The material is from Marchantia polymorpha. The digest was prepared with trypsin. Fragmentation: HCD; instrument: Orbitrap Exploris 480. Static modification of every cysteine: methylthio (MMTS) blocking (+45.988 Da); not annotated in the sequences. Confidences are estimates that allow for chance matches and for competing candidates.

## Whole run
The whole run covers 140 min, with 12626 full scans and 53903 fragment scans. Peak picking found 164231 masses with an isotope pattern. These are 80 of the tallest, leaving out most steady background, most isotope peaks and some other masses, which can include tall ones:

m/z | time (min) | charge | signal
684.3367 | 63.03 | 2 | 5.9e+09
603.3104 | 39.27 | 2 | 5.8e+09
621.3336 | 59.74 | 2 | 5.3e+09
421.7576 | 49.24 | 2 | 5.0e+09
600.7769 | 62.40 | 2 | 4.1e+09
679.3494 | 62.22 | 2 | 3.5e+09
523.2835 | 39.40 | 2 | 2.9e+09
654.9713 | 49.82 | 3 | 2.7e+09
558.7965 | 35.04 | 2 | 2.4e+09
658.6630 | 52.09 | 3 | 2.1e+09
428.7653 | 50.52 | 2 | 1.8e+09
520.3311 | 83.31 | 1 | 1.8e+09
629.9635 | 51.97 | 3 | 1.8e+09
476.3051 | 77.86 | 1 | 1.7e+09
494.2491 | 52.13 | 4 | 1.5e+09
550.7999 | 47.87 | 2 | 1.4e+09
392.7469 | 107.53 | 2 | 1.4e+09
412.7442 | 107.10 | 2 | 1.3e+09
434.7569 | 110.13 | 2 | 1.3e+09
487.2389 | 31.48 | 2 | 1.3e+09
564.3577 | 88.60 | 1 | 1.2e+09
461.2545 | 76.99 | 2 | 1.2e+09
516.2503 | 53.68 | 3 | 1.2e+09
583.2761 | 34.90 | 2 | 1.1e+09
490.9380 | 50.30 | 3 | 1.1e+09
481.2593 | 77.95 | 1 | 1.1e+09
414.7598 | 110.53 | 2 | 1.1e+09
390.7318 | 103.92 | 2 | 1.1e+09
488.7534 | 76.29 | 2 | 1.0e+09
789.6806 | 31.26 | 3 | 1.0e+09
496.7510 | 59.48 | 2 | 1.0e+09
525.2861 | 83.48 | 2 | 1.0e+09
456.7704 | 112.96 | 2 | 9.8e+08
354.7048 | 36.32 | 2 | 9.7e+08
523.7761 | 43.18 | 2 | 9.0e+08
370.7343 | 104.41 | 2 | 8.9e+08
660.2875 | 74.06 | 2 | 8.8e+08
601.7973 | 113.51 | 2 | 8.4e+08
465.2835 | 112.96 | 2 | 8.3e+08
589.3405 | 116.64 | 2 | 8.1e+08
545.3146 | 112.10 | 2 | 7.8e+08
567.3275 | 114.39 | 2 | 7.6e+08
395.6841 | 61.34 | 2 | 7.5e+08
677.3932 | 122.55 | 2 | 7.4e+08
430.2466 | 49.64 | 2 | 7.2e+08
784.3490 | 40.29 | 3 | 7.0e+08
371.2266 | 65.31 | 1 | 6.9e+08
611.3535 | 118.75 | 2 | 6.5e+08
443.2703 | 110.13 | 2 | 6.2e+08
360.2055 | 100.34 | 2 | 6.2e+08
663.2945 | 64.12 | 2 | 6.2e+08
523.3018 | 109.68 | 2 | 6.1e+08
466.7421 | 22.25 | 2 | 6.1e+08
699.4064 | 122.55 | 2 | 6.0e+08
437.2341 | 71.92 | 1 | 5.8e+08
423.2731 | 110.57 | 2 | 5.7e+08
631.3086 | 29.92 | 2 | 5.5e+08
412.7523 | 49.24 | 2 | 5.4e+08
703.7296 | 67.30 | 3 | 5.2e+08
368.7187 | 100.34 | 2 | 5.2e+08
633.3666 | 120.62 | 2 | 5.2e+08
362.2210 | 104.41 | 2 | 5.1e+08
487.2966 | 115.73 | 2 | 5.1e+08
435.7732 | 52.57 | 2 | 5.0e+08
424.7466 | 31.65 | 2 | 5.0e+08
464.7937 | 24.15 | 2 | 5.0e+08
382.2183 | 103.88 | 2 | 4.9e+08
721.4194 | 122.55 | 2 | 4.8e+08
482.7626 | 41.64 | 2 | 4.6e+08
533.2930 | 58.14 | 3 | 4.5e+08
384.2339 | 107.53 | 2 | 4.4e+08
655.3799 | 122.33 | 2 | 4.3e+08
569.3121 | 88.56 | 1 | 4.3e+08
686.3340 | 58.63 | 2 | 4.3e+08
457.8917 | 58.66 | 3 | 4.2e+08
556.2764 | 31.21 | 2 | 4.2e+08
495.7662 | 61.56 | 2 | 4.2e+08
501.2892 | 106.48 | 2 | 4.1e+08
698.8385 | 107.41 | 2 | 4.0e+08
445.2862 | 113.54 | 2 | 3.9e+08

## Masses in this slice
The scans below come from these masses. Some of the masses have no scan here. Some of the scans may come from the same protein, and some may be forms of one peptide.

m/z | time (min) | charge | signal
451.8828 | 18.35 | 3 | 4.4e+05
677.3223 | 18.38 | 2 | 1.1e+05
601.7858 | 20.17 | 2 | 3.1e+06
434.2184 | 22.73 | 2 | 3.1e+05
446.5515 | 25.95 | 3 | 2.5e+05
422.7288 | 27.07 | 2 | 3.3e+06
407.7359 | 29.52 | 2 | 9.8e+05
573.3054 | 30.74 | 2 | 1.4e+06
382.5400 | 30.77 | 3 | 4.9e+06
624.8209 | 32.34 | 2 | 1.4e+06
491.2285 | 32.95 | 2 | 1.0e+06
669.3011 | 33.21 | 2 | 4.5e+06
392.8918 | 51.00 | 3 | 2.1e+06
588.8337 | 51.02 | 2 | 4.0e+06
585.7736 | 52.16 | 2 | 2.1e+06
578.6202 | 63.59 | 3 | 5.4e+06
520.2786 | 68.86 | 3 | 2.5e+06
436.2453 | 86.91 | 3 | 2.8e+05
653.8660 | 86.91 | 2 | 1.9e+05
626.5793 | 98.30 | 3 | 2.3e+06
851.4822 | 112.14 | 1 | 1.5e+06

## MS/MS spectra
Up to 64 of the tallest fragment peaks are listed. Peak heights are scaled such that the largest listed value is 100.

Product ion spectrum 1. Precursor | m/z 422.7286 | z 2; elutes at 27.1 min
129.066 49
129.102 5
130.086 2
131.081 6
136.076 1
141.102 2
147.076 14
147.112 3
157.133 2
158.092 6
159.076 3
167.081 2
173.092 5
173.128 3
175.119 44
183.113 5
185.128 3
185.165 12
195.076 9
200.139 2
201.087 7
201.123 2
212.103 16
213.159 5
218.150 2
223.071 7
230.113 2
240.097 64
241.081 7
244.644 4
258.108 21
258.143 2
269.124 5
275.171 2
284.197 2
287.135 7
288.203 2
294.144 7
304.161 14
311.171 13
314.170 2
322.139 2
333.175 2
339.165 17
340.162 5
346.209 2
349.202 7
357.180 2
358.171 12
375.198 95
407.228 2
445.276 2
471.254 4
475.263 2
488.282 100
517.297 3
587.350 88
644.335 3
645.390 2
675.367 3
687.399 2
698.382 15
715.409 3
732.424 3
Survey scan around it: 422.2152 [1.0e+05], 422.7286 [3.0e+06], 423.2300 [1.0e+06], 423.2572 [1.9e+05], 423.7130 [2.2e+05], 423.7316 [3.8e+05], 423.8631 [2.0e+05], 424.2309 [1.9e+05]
Assigned peaks: 157.13 is int. IA-28 | 158.09 is y1-17 | 173.09 is int. AE-28 | 175.12 is y1 | 185.13 is int. IA | 185.17 is int. VI-28 | 201.09 is int. AE | 213.16 is int. VI | 230.11 is a2 | 240.10 is b2-18 | 241.08 is b2-17 | 244.64 is y4^2 | 258.11 is b2 | 284.20 is int. VIA | 287.14 is y2-17 | 304.16 is y2 | 314.17 is int. IAE | 339.17 is b3-18 | 349.20 is y6-18^2 | 357.18 is b3 | 358.17 is y3-17 | 375.20 is y3 | 471.25 is y4-17 | 488.28 is y4 | 587.35 is y5 | 698.38 is y6-17 | 715.41 is y6
Likeliest peptide: EQVIAER [confident, 99%]

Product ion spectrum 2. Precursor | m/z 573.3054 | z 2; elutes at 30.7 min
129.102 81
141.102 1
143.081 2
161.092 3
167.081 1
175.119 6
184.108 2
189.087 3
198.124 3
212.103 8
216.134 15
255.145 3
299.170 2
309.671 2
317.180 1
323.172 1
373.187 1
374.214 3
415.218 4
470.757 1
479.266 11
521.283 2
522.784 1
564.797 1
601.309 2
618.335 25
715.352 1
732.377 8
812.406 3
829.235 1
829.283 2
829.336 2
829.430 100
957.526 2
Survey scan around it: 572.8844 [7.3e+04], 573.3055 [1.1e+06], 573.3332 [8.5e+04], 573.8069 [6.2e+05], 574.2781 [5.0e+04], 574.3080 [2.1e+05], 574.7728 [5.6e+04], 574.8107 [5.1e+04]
Assigned peaks: 143.08 is int. AA | 161.09 is a2 | 175.12 is y1 | 184.11 is int. PN-28 | 189.09 is b2 | 198.12 is int. SK-18 | 212.10 is int. PN | 216.13 is int. SK | 299.17 is b3-18 | 309.67 is y6^2 | 317.18 is b3 | 373.19 is int. PFGA | 374.21 is y4 | 415.22 is b8^2 | 470.76 is y9-17^2 | 479.27 is y9^2 | 521.28 is y5 | 522.78 is y10^2 | 564.80 is precursor-17^2 | 601.31 is y6-17 | 618.34 is y6 | 715.35 is y7-17 | 732.38 is y7 | 957.53 is y9
Likeliest peptide: TSKPNPFGAAR [confident, 99%]

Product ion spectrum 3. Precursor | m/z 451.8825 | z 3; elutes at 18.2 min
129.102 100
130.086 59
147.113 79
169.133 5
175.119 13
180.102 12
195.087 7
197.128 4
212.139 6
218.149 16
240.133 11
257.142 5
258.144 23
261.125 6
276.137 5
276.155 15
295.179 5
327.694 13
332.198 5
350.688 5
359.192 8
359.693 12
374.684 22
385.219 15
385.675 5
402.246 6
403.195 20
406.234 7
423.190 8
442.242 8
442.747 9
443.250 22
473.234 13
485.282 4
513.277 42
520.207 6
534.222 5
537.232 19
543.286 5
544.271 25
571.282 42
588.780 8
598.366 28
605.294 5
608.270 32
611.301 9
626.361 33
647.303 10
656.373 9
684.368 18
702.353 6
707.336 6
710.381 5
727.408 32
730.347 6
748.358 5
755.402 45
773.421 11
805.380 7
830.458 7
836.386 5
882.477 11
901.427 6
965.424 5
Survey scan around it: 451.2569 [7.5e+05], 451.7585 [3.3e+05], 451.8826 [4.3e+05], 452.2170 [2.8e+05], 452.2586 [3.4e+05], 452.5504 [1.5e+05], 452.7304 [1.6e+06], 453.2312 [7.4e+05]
Assigned peaks: 129.10 is y1-18 | 130.09 is y1-17 | 147.11 is y1 | 197.13 is b2-64 | 258.14 is y2-18 | 261.13 is b2 | 276.16 is y2 | 359.19 is y3-64 | 423.19 is y3 | 473.23 is y4-64 | 520.21 is y4-17 | 534.22 is int. M(ox)KEE | 537.23 is y4 | 544.27 is y5-64 | 608.27 is y5 | 647.30 is b5 | 707.34 is y6 | 836.39 is y7 | 901.43 is y8-64 | 965.42 is y8
Likeliest peptide: LM(ox)KEEVANM(ox)EK [confident, 99%]
Another precursor seems to contribute: RVEQLEK, charge 2, m/z 451.26; its peaks: 385.22 is b3 | 513.28 is b4 | 626.36 is b5 | 755.40 is b6

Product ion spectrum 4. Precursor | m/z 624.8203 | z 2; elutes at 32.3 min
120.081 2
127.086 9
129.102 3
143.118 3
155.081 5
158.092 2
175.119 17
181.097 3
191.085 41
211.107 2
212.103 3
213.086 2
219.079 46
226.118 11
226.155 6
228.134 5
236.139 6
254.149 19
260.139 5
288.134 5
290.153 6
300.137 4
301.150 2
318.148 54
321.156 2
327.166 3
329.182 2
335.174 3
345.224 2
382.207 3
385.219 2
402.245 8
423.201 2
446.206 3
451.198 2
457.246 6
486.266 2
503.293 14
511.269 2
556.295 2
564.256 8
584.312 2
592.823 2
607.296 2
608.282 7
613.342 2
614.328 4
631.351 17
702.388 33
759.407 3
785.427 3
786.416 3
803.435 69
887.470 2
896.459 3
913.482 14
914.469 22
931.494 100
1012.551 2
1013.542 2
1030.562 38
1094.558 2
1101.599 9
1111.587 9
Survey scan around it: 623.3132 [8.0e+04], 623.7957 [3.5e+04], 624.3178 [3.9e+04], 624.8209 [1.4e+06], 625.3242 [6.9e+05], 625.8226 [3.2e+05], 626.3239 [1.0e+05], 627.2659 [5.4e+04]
Assigned peaks: 155.08 is b2-64 | 158.09 is y1-17 | 175.12 is y1 | 191.09 is a2 | 219.08 is b2 | 228.13 is int. VQ | 254.15 is b3-64 | 290.15 is a3 | 300.14 is b3-18 | 301.15 is int. QTA | 318.15 is b3 | 329.18 is int. VQT | 345.22 is y3 | 382.21 is b4-64 | 385.22 is y4-17 | 402.25 is y4 | 446.21 is b4 | 457.25 is y9-18^2 | 486.27 is y5-17 | 503.29 is y5 | 592.82 is precursor-64^2 | 613.34 is y6-18 | 614.33 is y6-17 | 631.35 is y6 | 702.39 is y7 | 785.43 is y8-18 | 786.42 is y8-17 | 803.44 is y8 | 913.48 is y9-18 | 914.47 is y9-17 | 931.49 is y9 | 1012.55 is y10-18 | 1013.54 is y10-17 | 1030.56 is y10 | 1101.60 is y11
Likeliest peptide: M(ox)AVQTAQTGGLR [confident, 99%]

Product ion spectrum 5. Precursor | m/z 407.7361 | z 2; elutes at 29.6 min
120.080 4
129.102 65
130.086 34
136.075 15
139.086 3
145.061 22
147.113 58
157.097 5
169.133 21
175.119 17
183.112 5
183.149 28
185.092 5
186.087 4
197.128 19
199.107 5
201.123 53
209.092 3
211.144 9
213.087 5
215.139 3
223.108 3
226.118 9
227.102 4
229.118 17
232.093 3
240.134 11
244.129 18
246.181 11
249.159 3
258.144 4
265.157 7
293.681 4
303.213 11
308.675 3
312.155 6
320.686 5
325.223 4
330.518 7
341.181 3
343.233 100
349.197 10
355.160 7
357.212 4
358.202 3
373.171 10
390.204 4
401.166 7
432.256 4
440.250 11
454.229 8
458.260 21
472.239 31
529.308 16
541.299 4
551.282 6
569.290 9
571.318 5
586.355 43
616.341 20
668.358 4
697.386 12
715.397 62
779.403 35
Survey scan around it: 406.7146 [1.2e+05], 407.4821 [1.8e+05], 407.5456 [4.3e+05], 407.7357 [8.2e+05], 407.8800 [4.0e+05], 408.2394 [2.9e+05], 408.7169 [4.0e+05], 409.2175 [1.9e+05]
Assigned peaks: 129.10 is y1-18 | 130.09 is y1-17 | 147.11 is y1 | 240.13 is b2-18 | 246.18 is y2 | 258.14 is b2 | 312.16 is int. VDP | 325.22 is y3-18 | 343.23 is y3 | 357.21 is b3 | 440.25 is y4-18 | 454.23 is b4-18 | 458.26 is y4 | 472.24 is b4 | 541.30 is a5 | 551.28 is b5-18 | 569.29 is b5 | 668.36 is b6
Likeliest peptide: KEVDPVK [probable, 95%]

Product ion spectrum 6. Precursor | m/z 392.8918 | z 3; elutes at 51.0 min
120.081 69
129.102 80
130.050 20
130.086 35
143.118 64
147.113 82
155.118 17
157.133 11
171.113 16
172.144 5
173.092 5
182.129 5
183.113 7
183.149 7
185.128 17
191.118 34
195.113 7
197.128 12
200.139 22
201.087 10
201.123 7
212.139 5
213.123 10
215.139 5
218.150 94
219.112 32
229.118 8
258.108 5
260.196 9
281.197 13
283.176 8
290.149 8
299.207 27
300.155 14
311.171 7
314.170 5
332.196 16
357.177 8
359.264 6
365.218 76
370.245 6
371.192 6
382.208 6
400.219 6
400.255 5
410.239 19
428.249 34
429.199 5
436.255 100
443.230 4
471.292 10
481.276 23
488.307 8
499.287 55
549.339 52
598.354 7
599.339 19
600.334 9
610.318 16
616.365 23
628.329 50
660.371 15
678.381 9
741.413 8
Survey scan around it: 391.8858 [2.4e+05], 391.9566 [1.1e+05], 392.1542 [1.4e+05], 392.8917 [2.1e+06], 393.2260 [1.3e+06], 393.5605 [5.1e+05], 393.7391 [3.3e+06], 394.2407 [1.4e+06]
Assigned peaks: 120.08 is imm F | 129.10 is y1-18 | 130.09 is y1-17 | 143.12 is int. AV-28 | 147.11 is y1 | 157.13 is int. LA-28 | 171.11 is int. AV | 172.14 is a2 | 173.09 is int. EA-28 | 182.13 is b2-18 | 183.11 is y3^2 | 185.13 is int. LA | 191.12 is int. AF-28 | 200.14 is b2 | 201.09 is int. EA | 201.12 is y2-17 | 218.15 is y2 | 219.11 is int. AF | 229.12 is int. VE | 281.20 is b3-18 | 290.15 is int. AFA | 299.21 is b3 | 300.16 is int. AVE | 314.17 is int. AEL | 332.20 is int. LAF | 365.22 is y3 | 371.19 is int. AVEA | 400.26 is a4 | 410.24 is b4-18 | 428.25 is b4 | 429.20 is int. VEAE | 436.26 is y4 | 471.29 is a5 | 481.28 is b5-18 | 499.29 is b5 | 549.34 is y5 | 600.33 is a6 | 610.32 is b6-18 | 628.33 is b6 | 660.37 is y6-18 | 678.38 is y6 | 741.41 is b7
Likeliest peptide: KAVEAELAFAK [confident, 99%]

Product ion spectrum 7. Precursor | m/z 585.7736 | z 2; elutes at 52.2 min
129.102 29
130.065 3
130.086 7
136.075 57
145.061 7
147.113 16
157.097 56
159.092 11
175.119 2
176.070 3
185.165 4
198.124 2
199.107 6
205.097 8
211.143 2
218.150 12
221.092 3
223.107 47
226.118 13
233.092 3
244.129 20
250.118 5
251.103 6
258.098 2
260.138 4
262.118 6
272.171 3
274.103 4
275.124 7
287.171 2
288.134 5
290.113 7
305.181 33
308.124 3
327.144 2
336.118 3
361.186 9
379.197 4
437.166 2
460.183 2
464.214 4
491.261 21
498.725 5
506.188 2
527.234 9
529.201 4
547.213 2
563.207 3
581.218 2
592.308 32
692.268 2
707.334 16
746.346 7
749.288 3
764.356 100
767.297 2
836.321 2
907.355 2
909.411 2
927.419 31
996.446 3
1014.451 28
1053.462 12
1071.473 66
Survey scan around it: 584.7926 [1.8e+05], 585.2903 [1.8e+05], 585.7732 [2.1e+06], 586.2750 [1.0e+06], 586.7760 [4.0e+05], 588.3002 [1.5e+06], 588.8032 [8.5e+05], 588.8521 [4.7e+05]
Assigned peaks: 129.10 is a2 | 130.09 is y1-17 | 136.08 is imm Y | 145.06 is int. GS | 147.11 is y1 | 157.10 is b2 | 159.09 is imm W | 218.15 is y2 | 221.09 is int. YG | 223.11 is int. SY-28 | 226.12 is b3-18 | 233.09 is int. SY-18 | 244.13 is b3 | 251.10 is int. SY | 260.14 is int. TW-28 | 274.10 is int. GDT | 287.17 is y3-18 | 288.13 is int. TW | 290.11 is int. GSY-18 | 305.18 is y3 | 308.12 is int. GSY | 336.12 is int. YGD | 437.17 is int. YGDT | 460.18 is int. GDTW | 464.21 is b5 | 491.26 is y4 | 498.73 is y9-18^2 | 527.23 is y10-18^2 | 592.31 is y5 | 707.33 is y6 | 746.35 is y7-18 | 764.36 is y7 | 909.41 is y8-18 | 927.42 is y8 | 996.45 is y9-18 | 1014.45 is y9 | 1053.46 is y10-18 | 1071.47 is y10
Likeliest peptide: VGSYGDTWSAK [confident, 99%]

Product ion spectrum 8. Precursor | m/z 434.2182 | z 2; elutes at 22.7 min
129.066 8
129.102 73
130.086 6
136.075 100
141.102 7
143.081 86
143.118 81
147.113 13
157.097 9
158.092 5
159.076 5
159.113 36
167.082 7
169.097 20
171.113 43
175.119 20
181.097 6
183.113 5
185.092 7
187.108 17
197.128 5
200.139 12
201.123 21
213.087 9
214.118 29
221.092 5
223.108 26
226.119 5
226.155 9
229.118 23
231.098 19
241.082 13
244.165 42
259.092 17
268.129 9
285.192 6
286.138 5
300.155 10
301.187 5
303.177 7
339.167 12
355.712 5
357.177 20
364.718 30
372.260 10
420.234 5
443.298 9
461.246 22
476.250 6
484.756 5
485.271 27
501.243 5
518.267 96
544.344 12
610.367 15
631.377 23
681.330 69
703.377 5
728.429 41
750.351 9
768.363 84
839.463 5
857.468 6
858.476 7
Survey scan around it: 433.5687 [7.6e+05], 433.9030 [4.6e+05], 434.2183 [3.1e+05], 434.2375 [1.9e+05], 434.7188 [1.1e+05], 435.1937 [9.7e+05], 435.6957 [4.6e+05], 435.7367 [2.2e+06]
Assigned peaks: 136.08 is imm Y | 158.09 is y1-17 | 159.11 is a2 | 169.10 is b2-18 | 175.12 is y1 | 187.11 is b2 | 303.18 is y3 | 461.25 is y5 | 501.24 is y6-17 | 518.27 is y6 | 681.33 is y7 | 750.35 is y8-18 | 768.36 is y8
Likeliest peptide: VSYGGTGAR [confident, 99%]
Another precursor seems to contribute: AAAVEEPSTAKPK, charge 3, m/z 433.57; its peaks: 143.08 is b2 | 147.11 is y1 | 214.12 is b3 | 244.17 is y2 | 372.26 is y3 | 443.30 is y4 | 544.34 is y5 | 631.38 is y6 | 728.43 is y7 | 857.47 is y8

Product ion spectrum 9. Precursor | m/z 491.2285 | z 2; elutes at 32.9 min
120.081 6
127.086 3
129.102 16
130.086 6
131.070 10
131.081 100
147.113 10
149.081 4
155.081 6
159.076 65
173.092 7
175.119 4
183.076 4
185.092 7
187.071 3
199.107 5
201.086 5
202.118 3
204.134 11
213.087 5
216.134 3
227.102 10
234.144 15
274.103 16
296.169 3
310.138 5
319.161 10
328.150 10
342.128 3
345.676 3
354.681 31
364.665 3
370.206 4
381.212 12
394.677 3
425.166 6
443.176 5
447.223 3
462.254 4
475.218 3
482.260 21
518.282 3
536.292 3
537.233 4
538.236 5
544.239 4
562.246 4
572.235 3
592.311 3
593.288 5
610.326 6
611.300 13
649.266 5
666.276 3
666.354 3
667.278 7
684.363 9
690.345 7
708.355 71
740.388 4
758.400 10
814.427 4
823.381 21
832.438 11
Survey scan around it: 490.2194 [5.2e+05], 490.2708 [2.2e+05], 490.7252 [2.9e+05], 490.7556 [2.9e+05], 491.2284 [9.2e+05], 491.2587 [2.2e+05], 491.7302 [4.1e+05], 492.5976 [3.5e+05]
Assigned peaks: 120.08 is imm F | 129.10 is y1-18 | 130.09 is y1-17 | 131.08 is a2 | 147.11 is y1 | 159.08 is b2 | 185.09 is int. DP-28 | 187.07 is int. AD | 199.11 is int. PE-28 | 213.09 is int. DP | 216.13 is y2-18 | 227.10 is int. PE | 234.14 is y2 | 274.10 is b3 | 310.14 is int. PET-18 | 328.15 is int. PET | 342.13 is int. DPE | 345.68 is y6-18^2 | 354.68 is y6^2 | 381.21 is y3 | 443.18 is int. DPET | 475.22 is int. PETF | 482.26 is y4 | 562.25 is int. PETFS | 593.29 is y5-18 | 611.30 is y5 | 690.35 is y6-18 | 708.36 is y6 | 823.38 is y7
Likeliest peptide: SADPETFSK [confident, 99%]

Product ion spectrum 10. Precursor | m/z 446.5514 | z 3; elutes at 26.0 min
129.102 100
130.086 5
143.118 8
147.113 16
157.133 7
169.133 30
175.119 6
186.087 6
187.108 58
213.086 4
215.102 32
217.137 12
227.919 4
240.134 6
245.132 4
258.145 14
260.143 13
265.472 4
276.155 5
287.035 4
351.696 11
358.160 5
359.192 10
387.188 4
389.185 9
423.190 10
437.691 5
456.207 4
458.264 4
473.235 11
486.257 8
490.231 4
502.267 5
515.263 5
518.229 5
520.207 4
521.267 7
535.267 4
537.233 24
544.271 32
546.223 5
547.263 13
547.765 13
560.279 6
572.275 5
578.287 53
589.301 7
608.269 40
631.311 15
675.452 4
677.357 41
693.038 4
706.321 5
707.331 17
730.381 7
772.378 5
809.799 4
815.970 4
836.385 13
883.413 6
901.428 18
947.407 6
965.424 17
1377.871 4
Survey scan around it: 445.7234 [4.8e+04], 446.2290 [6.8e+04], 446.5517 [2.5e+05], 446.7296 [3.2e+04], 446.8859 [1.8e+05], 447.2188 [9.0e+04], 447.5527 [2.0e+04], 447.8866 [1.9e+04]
Relative to scan 3, the neutral mass is about 15.99 Da lighter. Recurring here: scan 3's y1, y2, y3, y4, y5, y7 and y8. Shifted by that mass: scan 3's b2 to 245.13, b5 to 631.31.
Assigned peaks: 129.10 is y1-18 | 130.09 is y1-17 | 147.11 is y1 | 217.14 is a2 | 245.13 is b2 | 258.15 is y2-18 | 276.16 is y2 | 358.16 is int. EEV | 359.19 is y3-64 | 387.19 is int. KEE | 389.19 is int. MKE | 423.19 is y3 | 473.24 is y4-64 | 486.26 is int. KEEV | 502.27 is b4 | 515.26 is y9-64^2 | 518.23 is int. MKEE | 520.21 is y4-17 | 537.23 is y4 | 544.27 is y5-64 | 547.26 is y9^2 | 547.77 is y9^2 13C | 608.27 is y5 | 631.31 is b5 | 730.38 is b6 | 772.38 is y7-64 | 836.39 is y7 | 901.43 is y8-64 | 947.41 is y8-18 | 965.42 is y8
Likeliest peptide: LMKEEVANM(ox)EK [confident, 99%]

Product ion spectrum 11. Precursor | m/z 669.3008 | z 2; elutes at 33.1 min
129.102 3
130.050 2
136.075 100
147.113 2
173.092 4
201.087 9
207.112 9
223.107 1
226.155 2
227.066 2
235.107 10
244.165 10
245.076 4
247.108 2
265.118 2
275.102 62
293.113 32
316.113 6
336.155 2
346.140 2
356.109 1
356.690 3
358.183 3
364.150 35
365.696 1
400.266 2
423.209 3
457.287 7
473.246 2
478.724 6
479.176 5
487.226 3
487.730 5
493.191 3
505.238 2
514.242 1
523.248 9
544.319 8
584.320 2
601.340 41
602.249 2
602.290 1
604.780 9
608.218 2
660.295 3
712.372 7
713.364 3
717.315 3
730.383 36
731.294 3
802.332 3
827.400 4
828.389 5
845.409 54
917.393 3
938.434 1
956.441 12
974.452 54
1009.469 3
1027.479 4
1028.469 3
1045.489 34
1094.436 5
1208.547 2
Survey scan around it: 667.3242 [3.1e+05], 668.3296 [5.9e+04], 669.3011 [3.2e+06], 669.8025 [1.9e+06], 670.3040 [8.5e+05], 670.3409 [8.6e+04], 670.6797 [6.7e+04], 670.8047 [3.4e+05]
Assigned peaks: 129.10 is y1-18 | 130.05 is b1 | 136.08 is imm Y | 147.11 is y1 | 173.09 is int. AE-28 | 201.09 is int. AE | 207.11 is int. YA-28 | 226.16 is y2-18 | 227.07 is int. ED-18 | 235.11 is int. YA | 244.17 is y2 | 245.08 is int. ED | 265.12 is a2 | 275.10 is b2-18 | 293.11 is b2 | 316.11 is int. AED | 336.16 is a3 | 346.14 is b3-18 | 356.69 is y7-18^2 | 358.18 is int. GSGR | 364.15 is b3 | 365.70 is y7^2 | 400.27 is y3 | 423.21 is y8^2 | 457.29 is y4 | 478.72 is y9-18^2 | 479.18 is int. YAED | 487.73 is y9^2 | 493.19 is b4 | 514.24 is y10-18^2 | 523.25 is y10^2 | 544.32 is y5 | 601.34 is y6 | 604.78 is y11^2 | 608.22 is b5 | 660.30 is precursor-18^2 | 712.37 is y7-18 | 730.38 is y7 | 827.40 is y8-18 | 828.39 is y8-17 | 845.41 is y8 | 956.44 is y9-18 | 974.45 is y9 | 1027.48 is y10-18 | 1028.47 is y10-17 | 1045.49 is y10 | 1094.44 is b10 | 1208.55 is y11
Likeliest peptide: (ac)-SYAEDEGSGRPK [confident, 99%]

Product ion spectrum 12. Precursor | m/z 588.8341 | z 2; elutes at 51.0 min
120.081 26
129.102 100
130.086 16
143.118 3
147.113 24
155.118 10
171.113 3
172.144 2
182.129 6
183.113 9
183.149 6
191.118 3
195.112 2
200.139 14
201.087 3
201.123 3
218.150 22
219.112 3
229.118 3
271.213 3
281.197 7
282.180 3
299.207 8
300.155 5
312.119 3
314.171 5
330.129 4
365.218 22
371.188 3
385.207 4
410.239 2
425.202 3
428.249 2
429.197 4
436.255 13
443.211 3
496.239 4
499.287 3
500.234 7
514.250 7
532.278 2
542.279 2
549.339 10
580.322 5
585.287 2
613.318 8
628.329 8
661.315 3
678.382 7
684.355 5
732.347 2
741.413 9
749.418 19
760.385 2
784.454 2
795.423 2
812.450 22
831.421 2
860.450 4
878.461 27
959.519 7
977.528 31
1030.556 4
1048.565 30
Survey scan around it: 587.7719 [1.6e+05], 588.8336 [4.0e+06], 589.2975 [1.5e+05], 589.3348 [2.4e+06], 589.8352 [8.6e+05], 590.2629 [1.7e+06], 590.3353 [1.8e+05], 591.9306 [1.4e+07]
The same neutral mass as scan 6, at another charge and at about the same time. Shared peaks include scan 6's b6, b7, y1, y2, y3, y4, y5 and y6.
Assigned peaks: 120.08 is imm F | 129.10 is y1-18 | 130.09 is y1-17 | 143.12 is int. AV-28 | 147.11 is y1 | 171.11 is int. AV | 172.14 is a2 | 182.13 is b2-18 | 183.11 is b2-17 | 191.12 is int. AF-28 | 200.14 is b2 | 201.09 is int. EA | 201.12 is y2-17 | 218.15 is y2 | 219.11 is int. AF | 229.12 is int. VE | 271.21 is a3 | 281.20 is b3-18 | 282.18 is b3-17 | 299.21 is b3 | 300.16 is int. AVE | 312.12 is int. EAE-18 | 314.17 is int. AEL | 330.13 is int. EAE | 365.22 is y3 | 385.21 is int. AELA | 410.24 is b4-18 | 428.25 is b4 | 429.20 is int. VEAE | 436.26 is y4 | 443.21 is int. EAEL | 499.29 is b5 | 549.34 is y5 | 580.32 is precursor-17^2 | 628.33 is b6 | 678.38 is y6 | 741.41 is b7 | 749.42 is y7 | 784.45 is a8 | 795.42 is b8-17 | 812.45 is b8 | 860.45 is y8-18 | 878.46 is y8 | 959.52 is b9 | 977.53 is y9 | 1030.56 is b10 | 1048.57 is y10
Likeliest peptide: KAVEAELAFAK [confident, 99%]

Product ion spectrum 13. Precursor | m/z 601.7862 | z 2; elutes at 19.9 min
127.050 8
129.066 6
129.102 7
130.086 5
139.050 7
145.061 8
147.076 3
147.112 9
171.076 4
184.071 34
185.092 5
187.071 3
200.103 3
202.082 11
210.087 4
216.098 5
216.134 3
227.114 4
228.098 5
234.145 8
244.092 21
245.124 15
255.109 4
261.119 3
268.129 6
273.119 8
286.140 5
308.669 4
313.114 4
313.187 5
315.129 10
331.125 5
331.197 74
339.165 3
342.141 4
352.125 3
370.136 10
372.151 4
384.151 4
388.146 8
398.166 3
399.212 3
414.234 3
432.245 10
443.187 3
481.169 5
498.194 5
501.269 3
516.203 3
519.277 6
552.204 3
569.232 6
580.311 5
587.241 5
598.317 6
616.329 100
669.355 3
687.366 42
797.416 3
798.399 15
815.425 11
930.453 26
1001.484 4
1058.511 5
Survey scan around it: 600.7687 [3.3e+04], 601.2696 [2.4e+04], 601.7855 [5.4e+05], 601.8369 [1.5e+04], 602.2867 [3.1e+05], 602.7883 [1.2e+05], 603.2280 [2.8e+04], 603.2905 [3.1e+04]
Assigned peaks: 127.05 is b2-18 | 129.07 is int. GA | 129.10 is y1-18 | 130.09 is y1-17 | 145.06 is b2 | 147.11 is y1 | 184.07 is b3-18 | 185.09 is int. PS | 187.07 is int. AD | 200.10 is int. QA | 202.08 is b3 | 216.10 is int. SGA | 216.13 is y2-18 | 234.15 is y2 | 244.09 is int. DQ | 245.12 is a4 | 255.11 is b4-18 | 268.13 is int. PST-18 | 273.12 is b4 | 286.14 is int. PST | 308.67 is y6^2 | 313.19 is y3-18 | 315.13 is int. ADQ | 331.13 is int. SGAD | 331.20 is y3 | 370.14 is b5-18 | 372.15 is int. GADQ | 388.15 is b5 | 399.21 is y8-18^2 | 414.23 is y4-18 | 432.25 is y4 | 498.19 is b6-18 | 501.27 is y5-18 | 516.20 is b6 | 519.28 is y5 | 569.23 is b7-18 | 587.24 is b7 | 598.32 is y6-18 | 616.33 is y6 | 669.36 is y7-18 | 687.37 is y7 | 797.42 is y8-18 | 798.40 is y8-17 | 815.43 is y8 | 930.45 is y9 | 1001.48 is y10 | 1058.51 is y11
Likeliest peptide: GSGADQAPSTPSK [confident, 99%]

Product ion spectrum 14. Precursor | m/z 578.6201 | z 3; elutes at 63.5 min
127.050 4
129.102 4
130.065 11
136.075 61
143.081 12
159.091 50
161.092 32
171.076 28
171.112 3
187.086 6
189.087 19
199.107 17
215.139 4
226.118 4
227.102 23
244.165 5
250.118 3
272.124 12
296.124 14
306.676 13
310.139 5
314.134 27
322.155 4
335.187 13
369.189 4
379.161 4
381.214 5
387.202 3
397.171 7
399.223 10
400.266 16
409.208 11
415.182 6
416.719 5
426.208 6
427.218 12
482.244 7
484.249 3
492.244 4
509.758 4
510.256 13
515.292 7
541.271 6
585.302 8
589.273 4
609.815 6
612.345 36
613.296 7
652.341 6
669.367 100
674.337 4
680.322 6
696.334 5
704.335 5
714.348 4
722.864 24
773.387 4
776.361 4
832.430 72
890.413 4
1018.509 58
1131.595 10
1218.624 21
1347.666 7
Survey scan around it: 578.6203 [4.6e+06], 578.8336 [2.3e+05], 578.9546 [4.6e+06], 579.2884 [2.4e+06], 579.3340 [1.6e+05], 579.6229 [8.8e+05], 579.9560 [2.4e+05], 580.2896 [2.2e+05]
Assigned peaks: 129.10 is y1-18 | 136.08 is imm Y | 159.09 is imm W | 161.09 is a2 | 171.08 is b2-18 | 171.11 is int. TP-28 | 189.09 is b2 | 199.11 is int. TP | 227.10 is int. PE | 244.17 is y2 | 272.12 is b3-18 | 296.12 is int. PES-18 | 306.68 is y5^2 | 314.13 is int. PES | 335.19 is y6^2 | 369.19 is int. PDR | 387.20 is int. SIW | 400.27 is y3 | 415.18 is int. STPE | 416.72 is y7^2 | 426.21 is int. GPDR | 427.22 is int. PESI | 482.24 is y12^3 | 509.76 is y8^2 | 515.29 is y4 | 609.82 is y10^2 | 612.35 is y5 | 613.30 is int. PESIW | 652.34 is y6-17 | 669.37 is y6 | 674.34 is y11^2 | 714.35 is y12-17^2 | 722.86 is y12^2 | 773.39 is y13^2 | 776.36 is int. PESIWY | 832.43 is y7 | 1018.51 is y8 | 1131.60 is y9 | 1218.62 is y10 | 1347.67 is y11
Likeliest peptide: TSTPESIWYGPDRPK [confident, 99%]

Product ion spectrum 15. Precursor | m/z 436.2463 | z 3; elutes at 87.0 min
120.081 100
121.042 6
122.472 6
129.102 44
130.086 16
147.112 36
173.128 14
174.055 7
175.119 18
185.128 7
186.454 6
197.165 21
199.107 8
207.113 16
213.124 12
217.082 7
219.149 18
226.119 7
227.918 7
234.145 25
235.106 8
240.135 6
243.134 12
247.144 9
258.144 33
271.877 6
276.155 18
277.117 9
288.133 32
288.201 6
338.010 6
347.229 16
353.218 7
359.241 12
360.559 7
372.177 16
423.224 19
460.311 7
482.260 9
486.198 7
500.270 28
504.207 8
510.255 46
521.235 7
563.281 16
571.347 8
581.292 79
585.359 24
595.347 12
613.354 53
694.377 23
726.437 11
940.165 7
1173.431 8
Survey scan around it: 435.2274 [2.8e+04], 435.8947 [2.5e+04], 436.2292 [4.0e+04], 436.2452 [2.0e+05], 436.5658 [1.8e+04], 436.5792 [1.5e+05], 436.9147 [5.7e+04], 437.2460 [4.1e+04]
Assigned peaks: 120.08 is imm F | 129.10 is y1-18 | 130.09 is y1-17 | 147.11 is y1 | 185.13 is int. LA | 207.11 is int. SF-28 | 235.11 is int. SF | 243.13 is int. LE | 258.14 is y2-18 | 276.16 is y2 | 277.12 is int. FE | 353.22 is b3-18 | 372.18 is int. LEE | 423.22 is y3 | 482.26 is b4-18 | 500.27 is b4 | 510.26 is y4 | 563.28 is y5-18 | 581.29 is y5 | 585.36 is a5 | 595.35 is b5-18 | 613.35 is b5 | 694.38 is y6 | 726.44 is b6
Likeliest peptide: KLEELLASFEK [confident, 99%]

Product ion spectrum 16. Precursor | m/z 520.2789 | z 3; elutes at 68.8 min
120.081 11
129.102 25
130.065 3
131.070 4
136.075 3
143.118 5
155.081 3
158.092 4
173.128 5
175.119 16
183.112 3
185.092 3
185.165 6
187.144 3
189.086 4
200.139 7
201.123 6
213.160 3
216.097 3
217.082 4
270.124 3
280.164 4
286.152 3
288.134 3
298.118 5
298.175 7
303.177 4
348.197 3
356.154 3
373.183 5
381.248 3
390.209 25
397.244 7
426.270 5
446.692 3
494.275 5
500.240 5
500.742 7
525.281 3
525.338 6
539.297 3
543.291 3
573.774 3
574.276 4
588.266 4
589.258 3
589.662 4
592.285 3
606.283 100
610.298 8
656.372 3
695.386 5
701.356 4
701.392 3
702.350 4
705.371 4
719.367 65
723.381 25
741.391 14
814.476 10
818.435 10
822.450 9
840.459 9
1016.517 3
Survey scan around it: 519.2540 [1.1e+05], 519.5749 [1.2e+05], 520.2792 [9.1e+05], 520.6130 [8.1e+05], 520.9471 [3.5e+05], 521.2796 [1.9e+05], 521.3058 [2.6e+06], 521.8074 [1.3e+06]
Assigned peaks: 158.09 is y1-17 | 173.13 is int. SI-28 | 175.12 is y1 | 183.11 is int. SI-18 | 185.09 is int. PS | 185.17 is int. IV-28 | 189.09 is int. SE-28 | 201.12 is int. SI | 213.16 is int. IV | 216.10 is int. SQ | 217.08 is int. SE | 280.16 is int. PSI-18 | 286.15 is y2-17 | 288.13 is a2 | 298.12 is b2-18 | 298.18 is int. PSI | 303.18 is y2 | 373.18 is y3-17 | 390.21 is y3 | 397.24 is int. PSIV | 426.27 is int. KPSI | 589.26 is y5-17 | 606.28 is y5 | 610.30 is b5-18 | 701.36 is y6-18 | 719.37 is y6 | 723.38 is b6-18 | 741.39 is b6 | 818.44 is y7 | 822.45 is b7-18 | 840.46 is b7
Likeliest peptide: EWKPSIVLSESQR [confident, 99%]

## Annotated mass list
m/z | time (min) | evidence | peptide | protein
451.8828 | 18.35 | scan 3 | LM(ox)KEEVANM(ox)EK | CCHC-type domain-containing protein (A0AAF6AKN3)
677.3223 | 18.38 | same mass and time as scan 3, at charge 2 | LM(ox)KEEVANM(ox)EK | CCHC-type domain-containing protein (A0AAF6AKN3)
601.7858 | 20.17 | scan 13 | GSGADQAPSTPSK | CCHC-type domain-containing protein (A0AAF6AKN3)
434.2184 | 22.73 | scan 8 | VSYGGTGAR | CCHC-type domain-containing protein (A0AAF6AKN3)
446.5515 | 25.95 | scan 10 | LMKEEVANM(ox)EK | CCHC-type domain-containing protein (A0AAF6AKN3)
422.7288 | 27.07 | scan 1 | EQVIAER | CCHC-type domain-containing protein (A0AAF6AKN3)
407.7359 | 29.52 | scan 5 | KEVDPVK | CCHC-type domain-containing protein (A0AAF6AKN3)
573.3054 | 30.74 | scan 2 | TSKPNPFGAAR | CCHC-type domain-containing protein (A0AAF6AKN3)
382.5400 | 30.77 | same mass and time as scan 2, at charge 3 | TSKPNPFGAAR | CCHC-type domain-containing protein (A0AAF6AKN3)
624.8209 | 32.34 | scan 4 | M(ox)AVQTAQTGGLR | CCHC-type domain-containing protein (A0AAF6AKN3)
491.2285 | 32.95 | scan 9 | SADPETFSK | Chlorophyll a-b binding protein, chloroplastic (A0A176WMR9)
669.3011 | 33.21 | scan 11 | (ac)-SYAEDEGSGRPK | CCHC-type domain-containing protein (A0AAF6AKN3)
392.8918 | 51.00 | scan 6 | KAVEAELAFAK | CCHC-type domain-containing protein (A0AAF6AKN3)
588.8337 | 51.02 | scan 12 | KAVEAELAFAK | CCHC-type domain-containing protein (A0AAF6AKN3)
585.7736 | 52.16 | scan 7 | VGSYGDTWSAK | CCHC-type domain-containing protein (A0AAF6AKN3)
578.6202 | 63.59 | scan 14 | TSTPESIWYGPDRPK | Chlorophyll a-b binding protein, chloroplastic (A0A176WMR9)
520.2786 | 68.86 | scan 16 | EWKPSIVLSESQR | CCHC-type domain-containing protein (A0AAF6AKN3)
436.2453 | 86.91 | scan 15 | KLEELLASFEK | CCHC-type domain-containing protein (A0AAF6AKN3)
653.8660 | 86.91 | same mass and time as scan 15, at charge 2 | KLEELLASFEK | CCHC-type domain-containing protein (A0AAF6AKN3)
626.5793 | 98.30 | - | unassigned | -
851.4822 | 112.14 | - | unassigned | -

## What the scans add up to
- Scans 1, 2, 3, 4, 5, 6, 7, 8, 10, 11, 12, 13, 15 and 16: 12 peptides of CCHC-type domain-containing protein (Mp_1g02250, A0AAF6AKN3). These scans cover residues 2-13, 20-43, 46-52, 68-80, 84-94, 99-105, 108-141, 187-197 and 330-338 of its 350 residues.
- Scans 9 and 14: 2 peptides of Chlorophyll a-b binding protein, chloroplastic (AXG93_2886s1110, A0A176WMR9). These scans cover residues 44-58 and 87-95 of its 267 residues.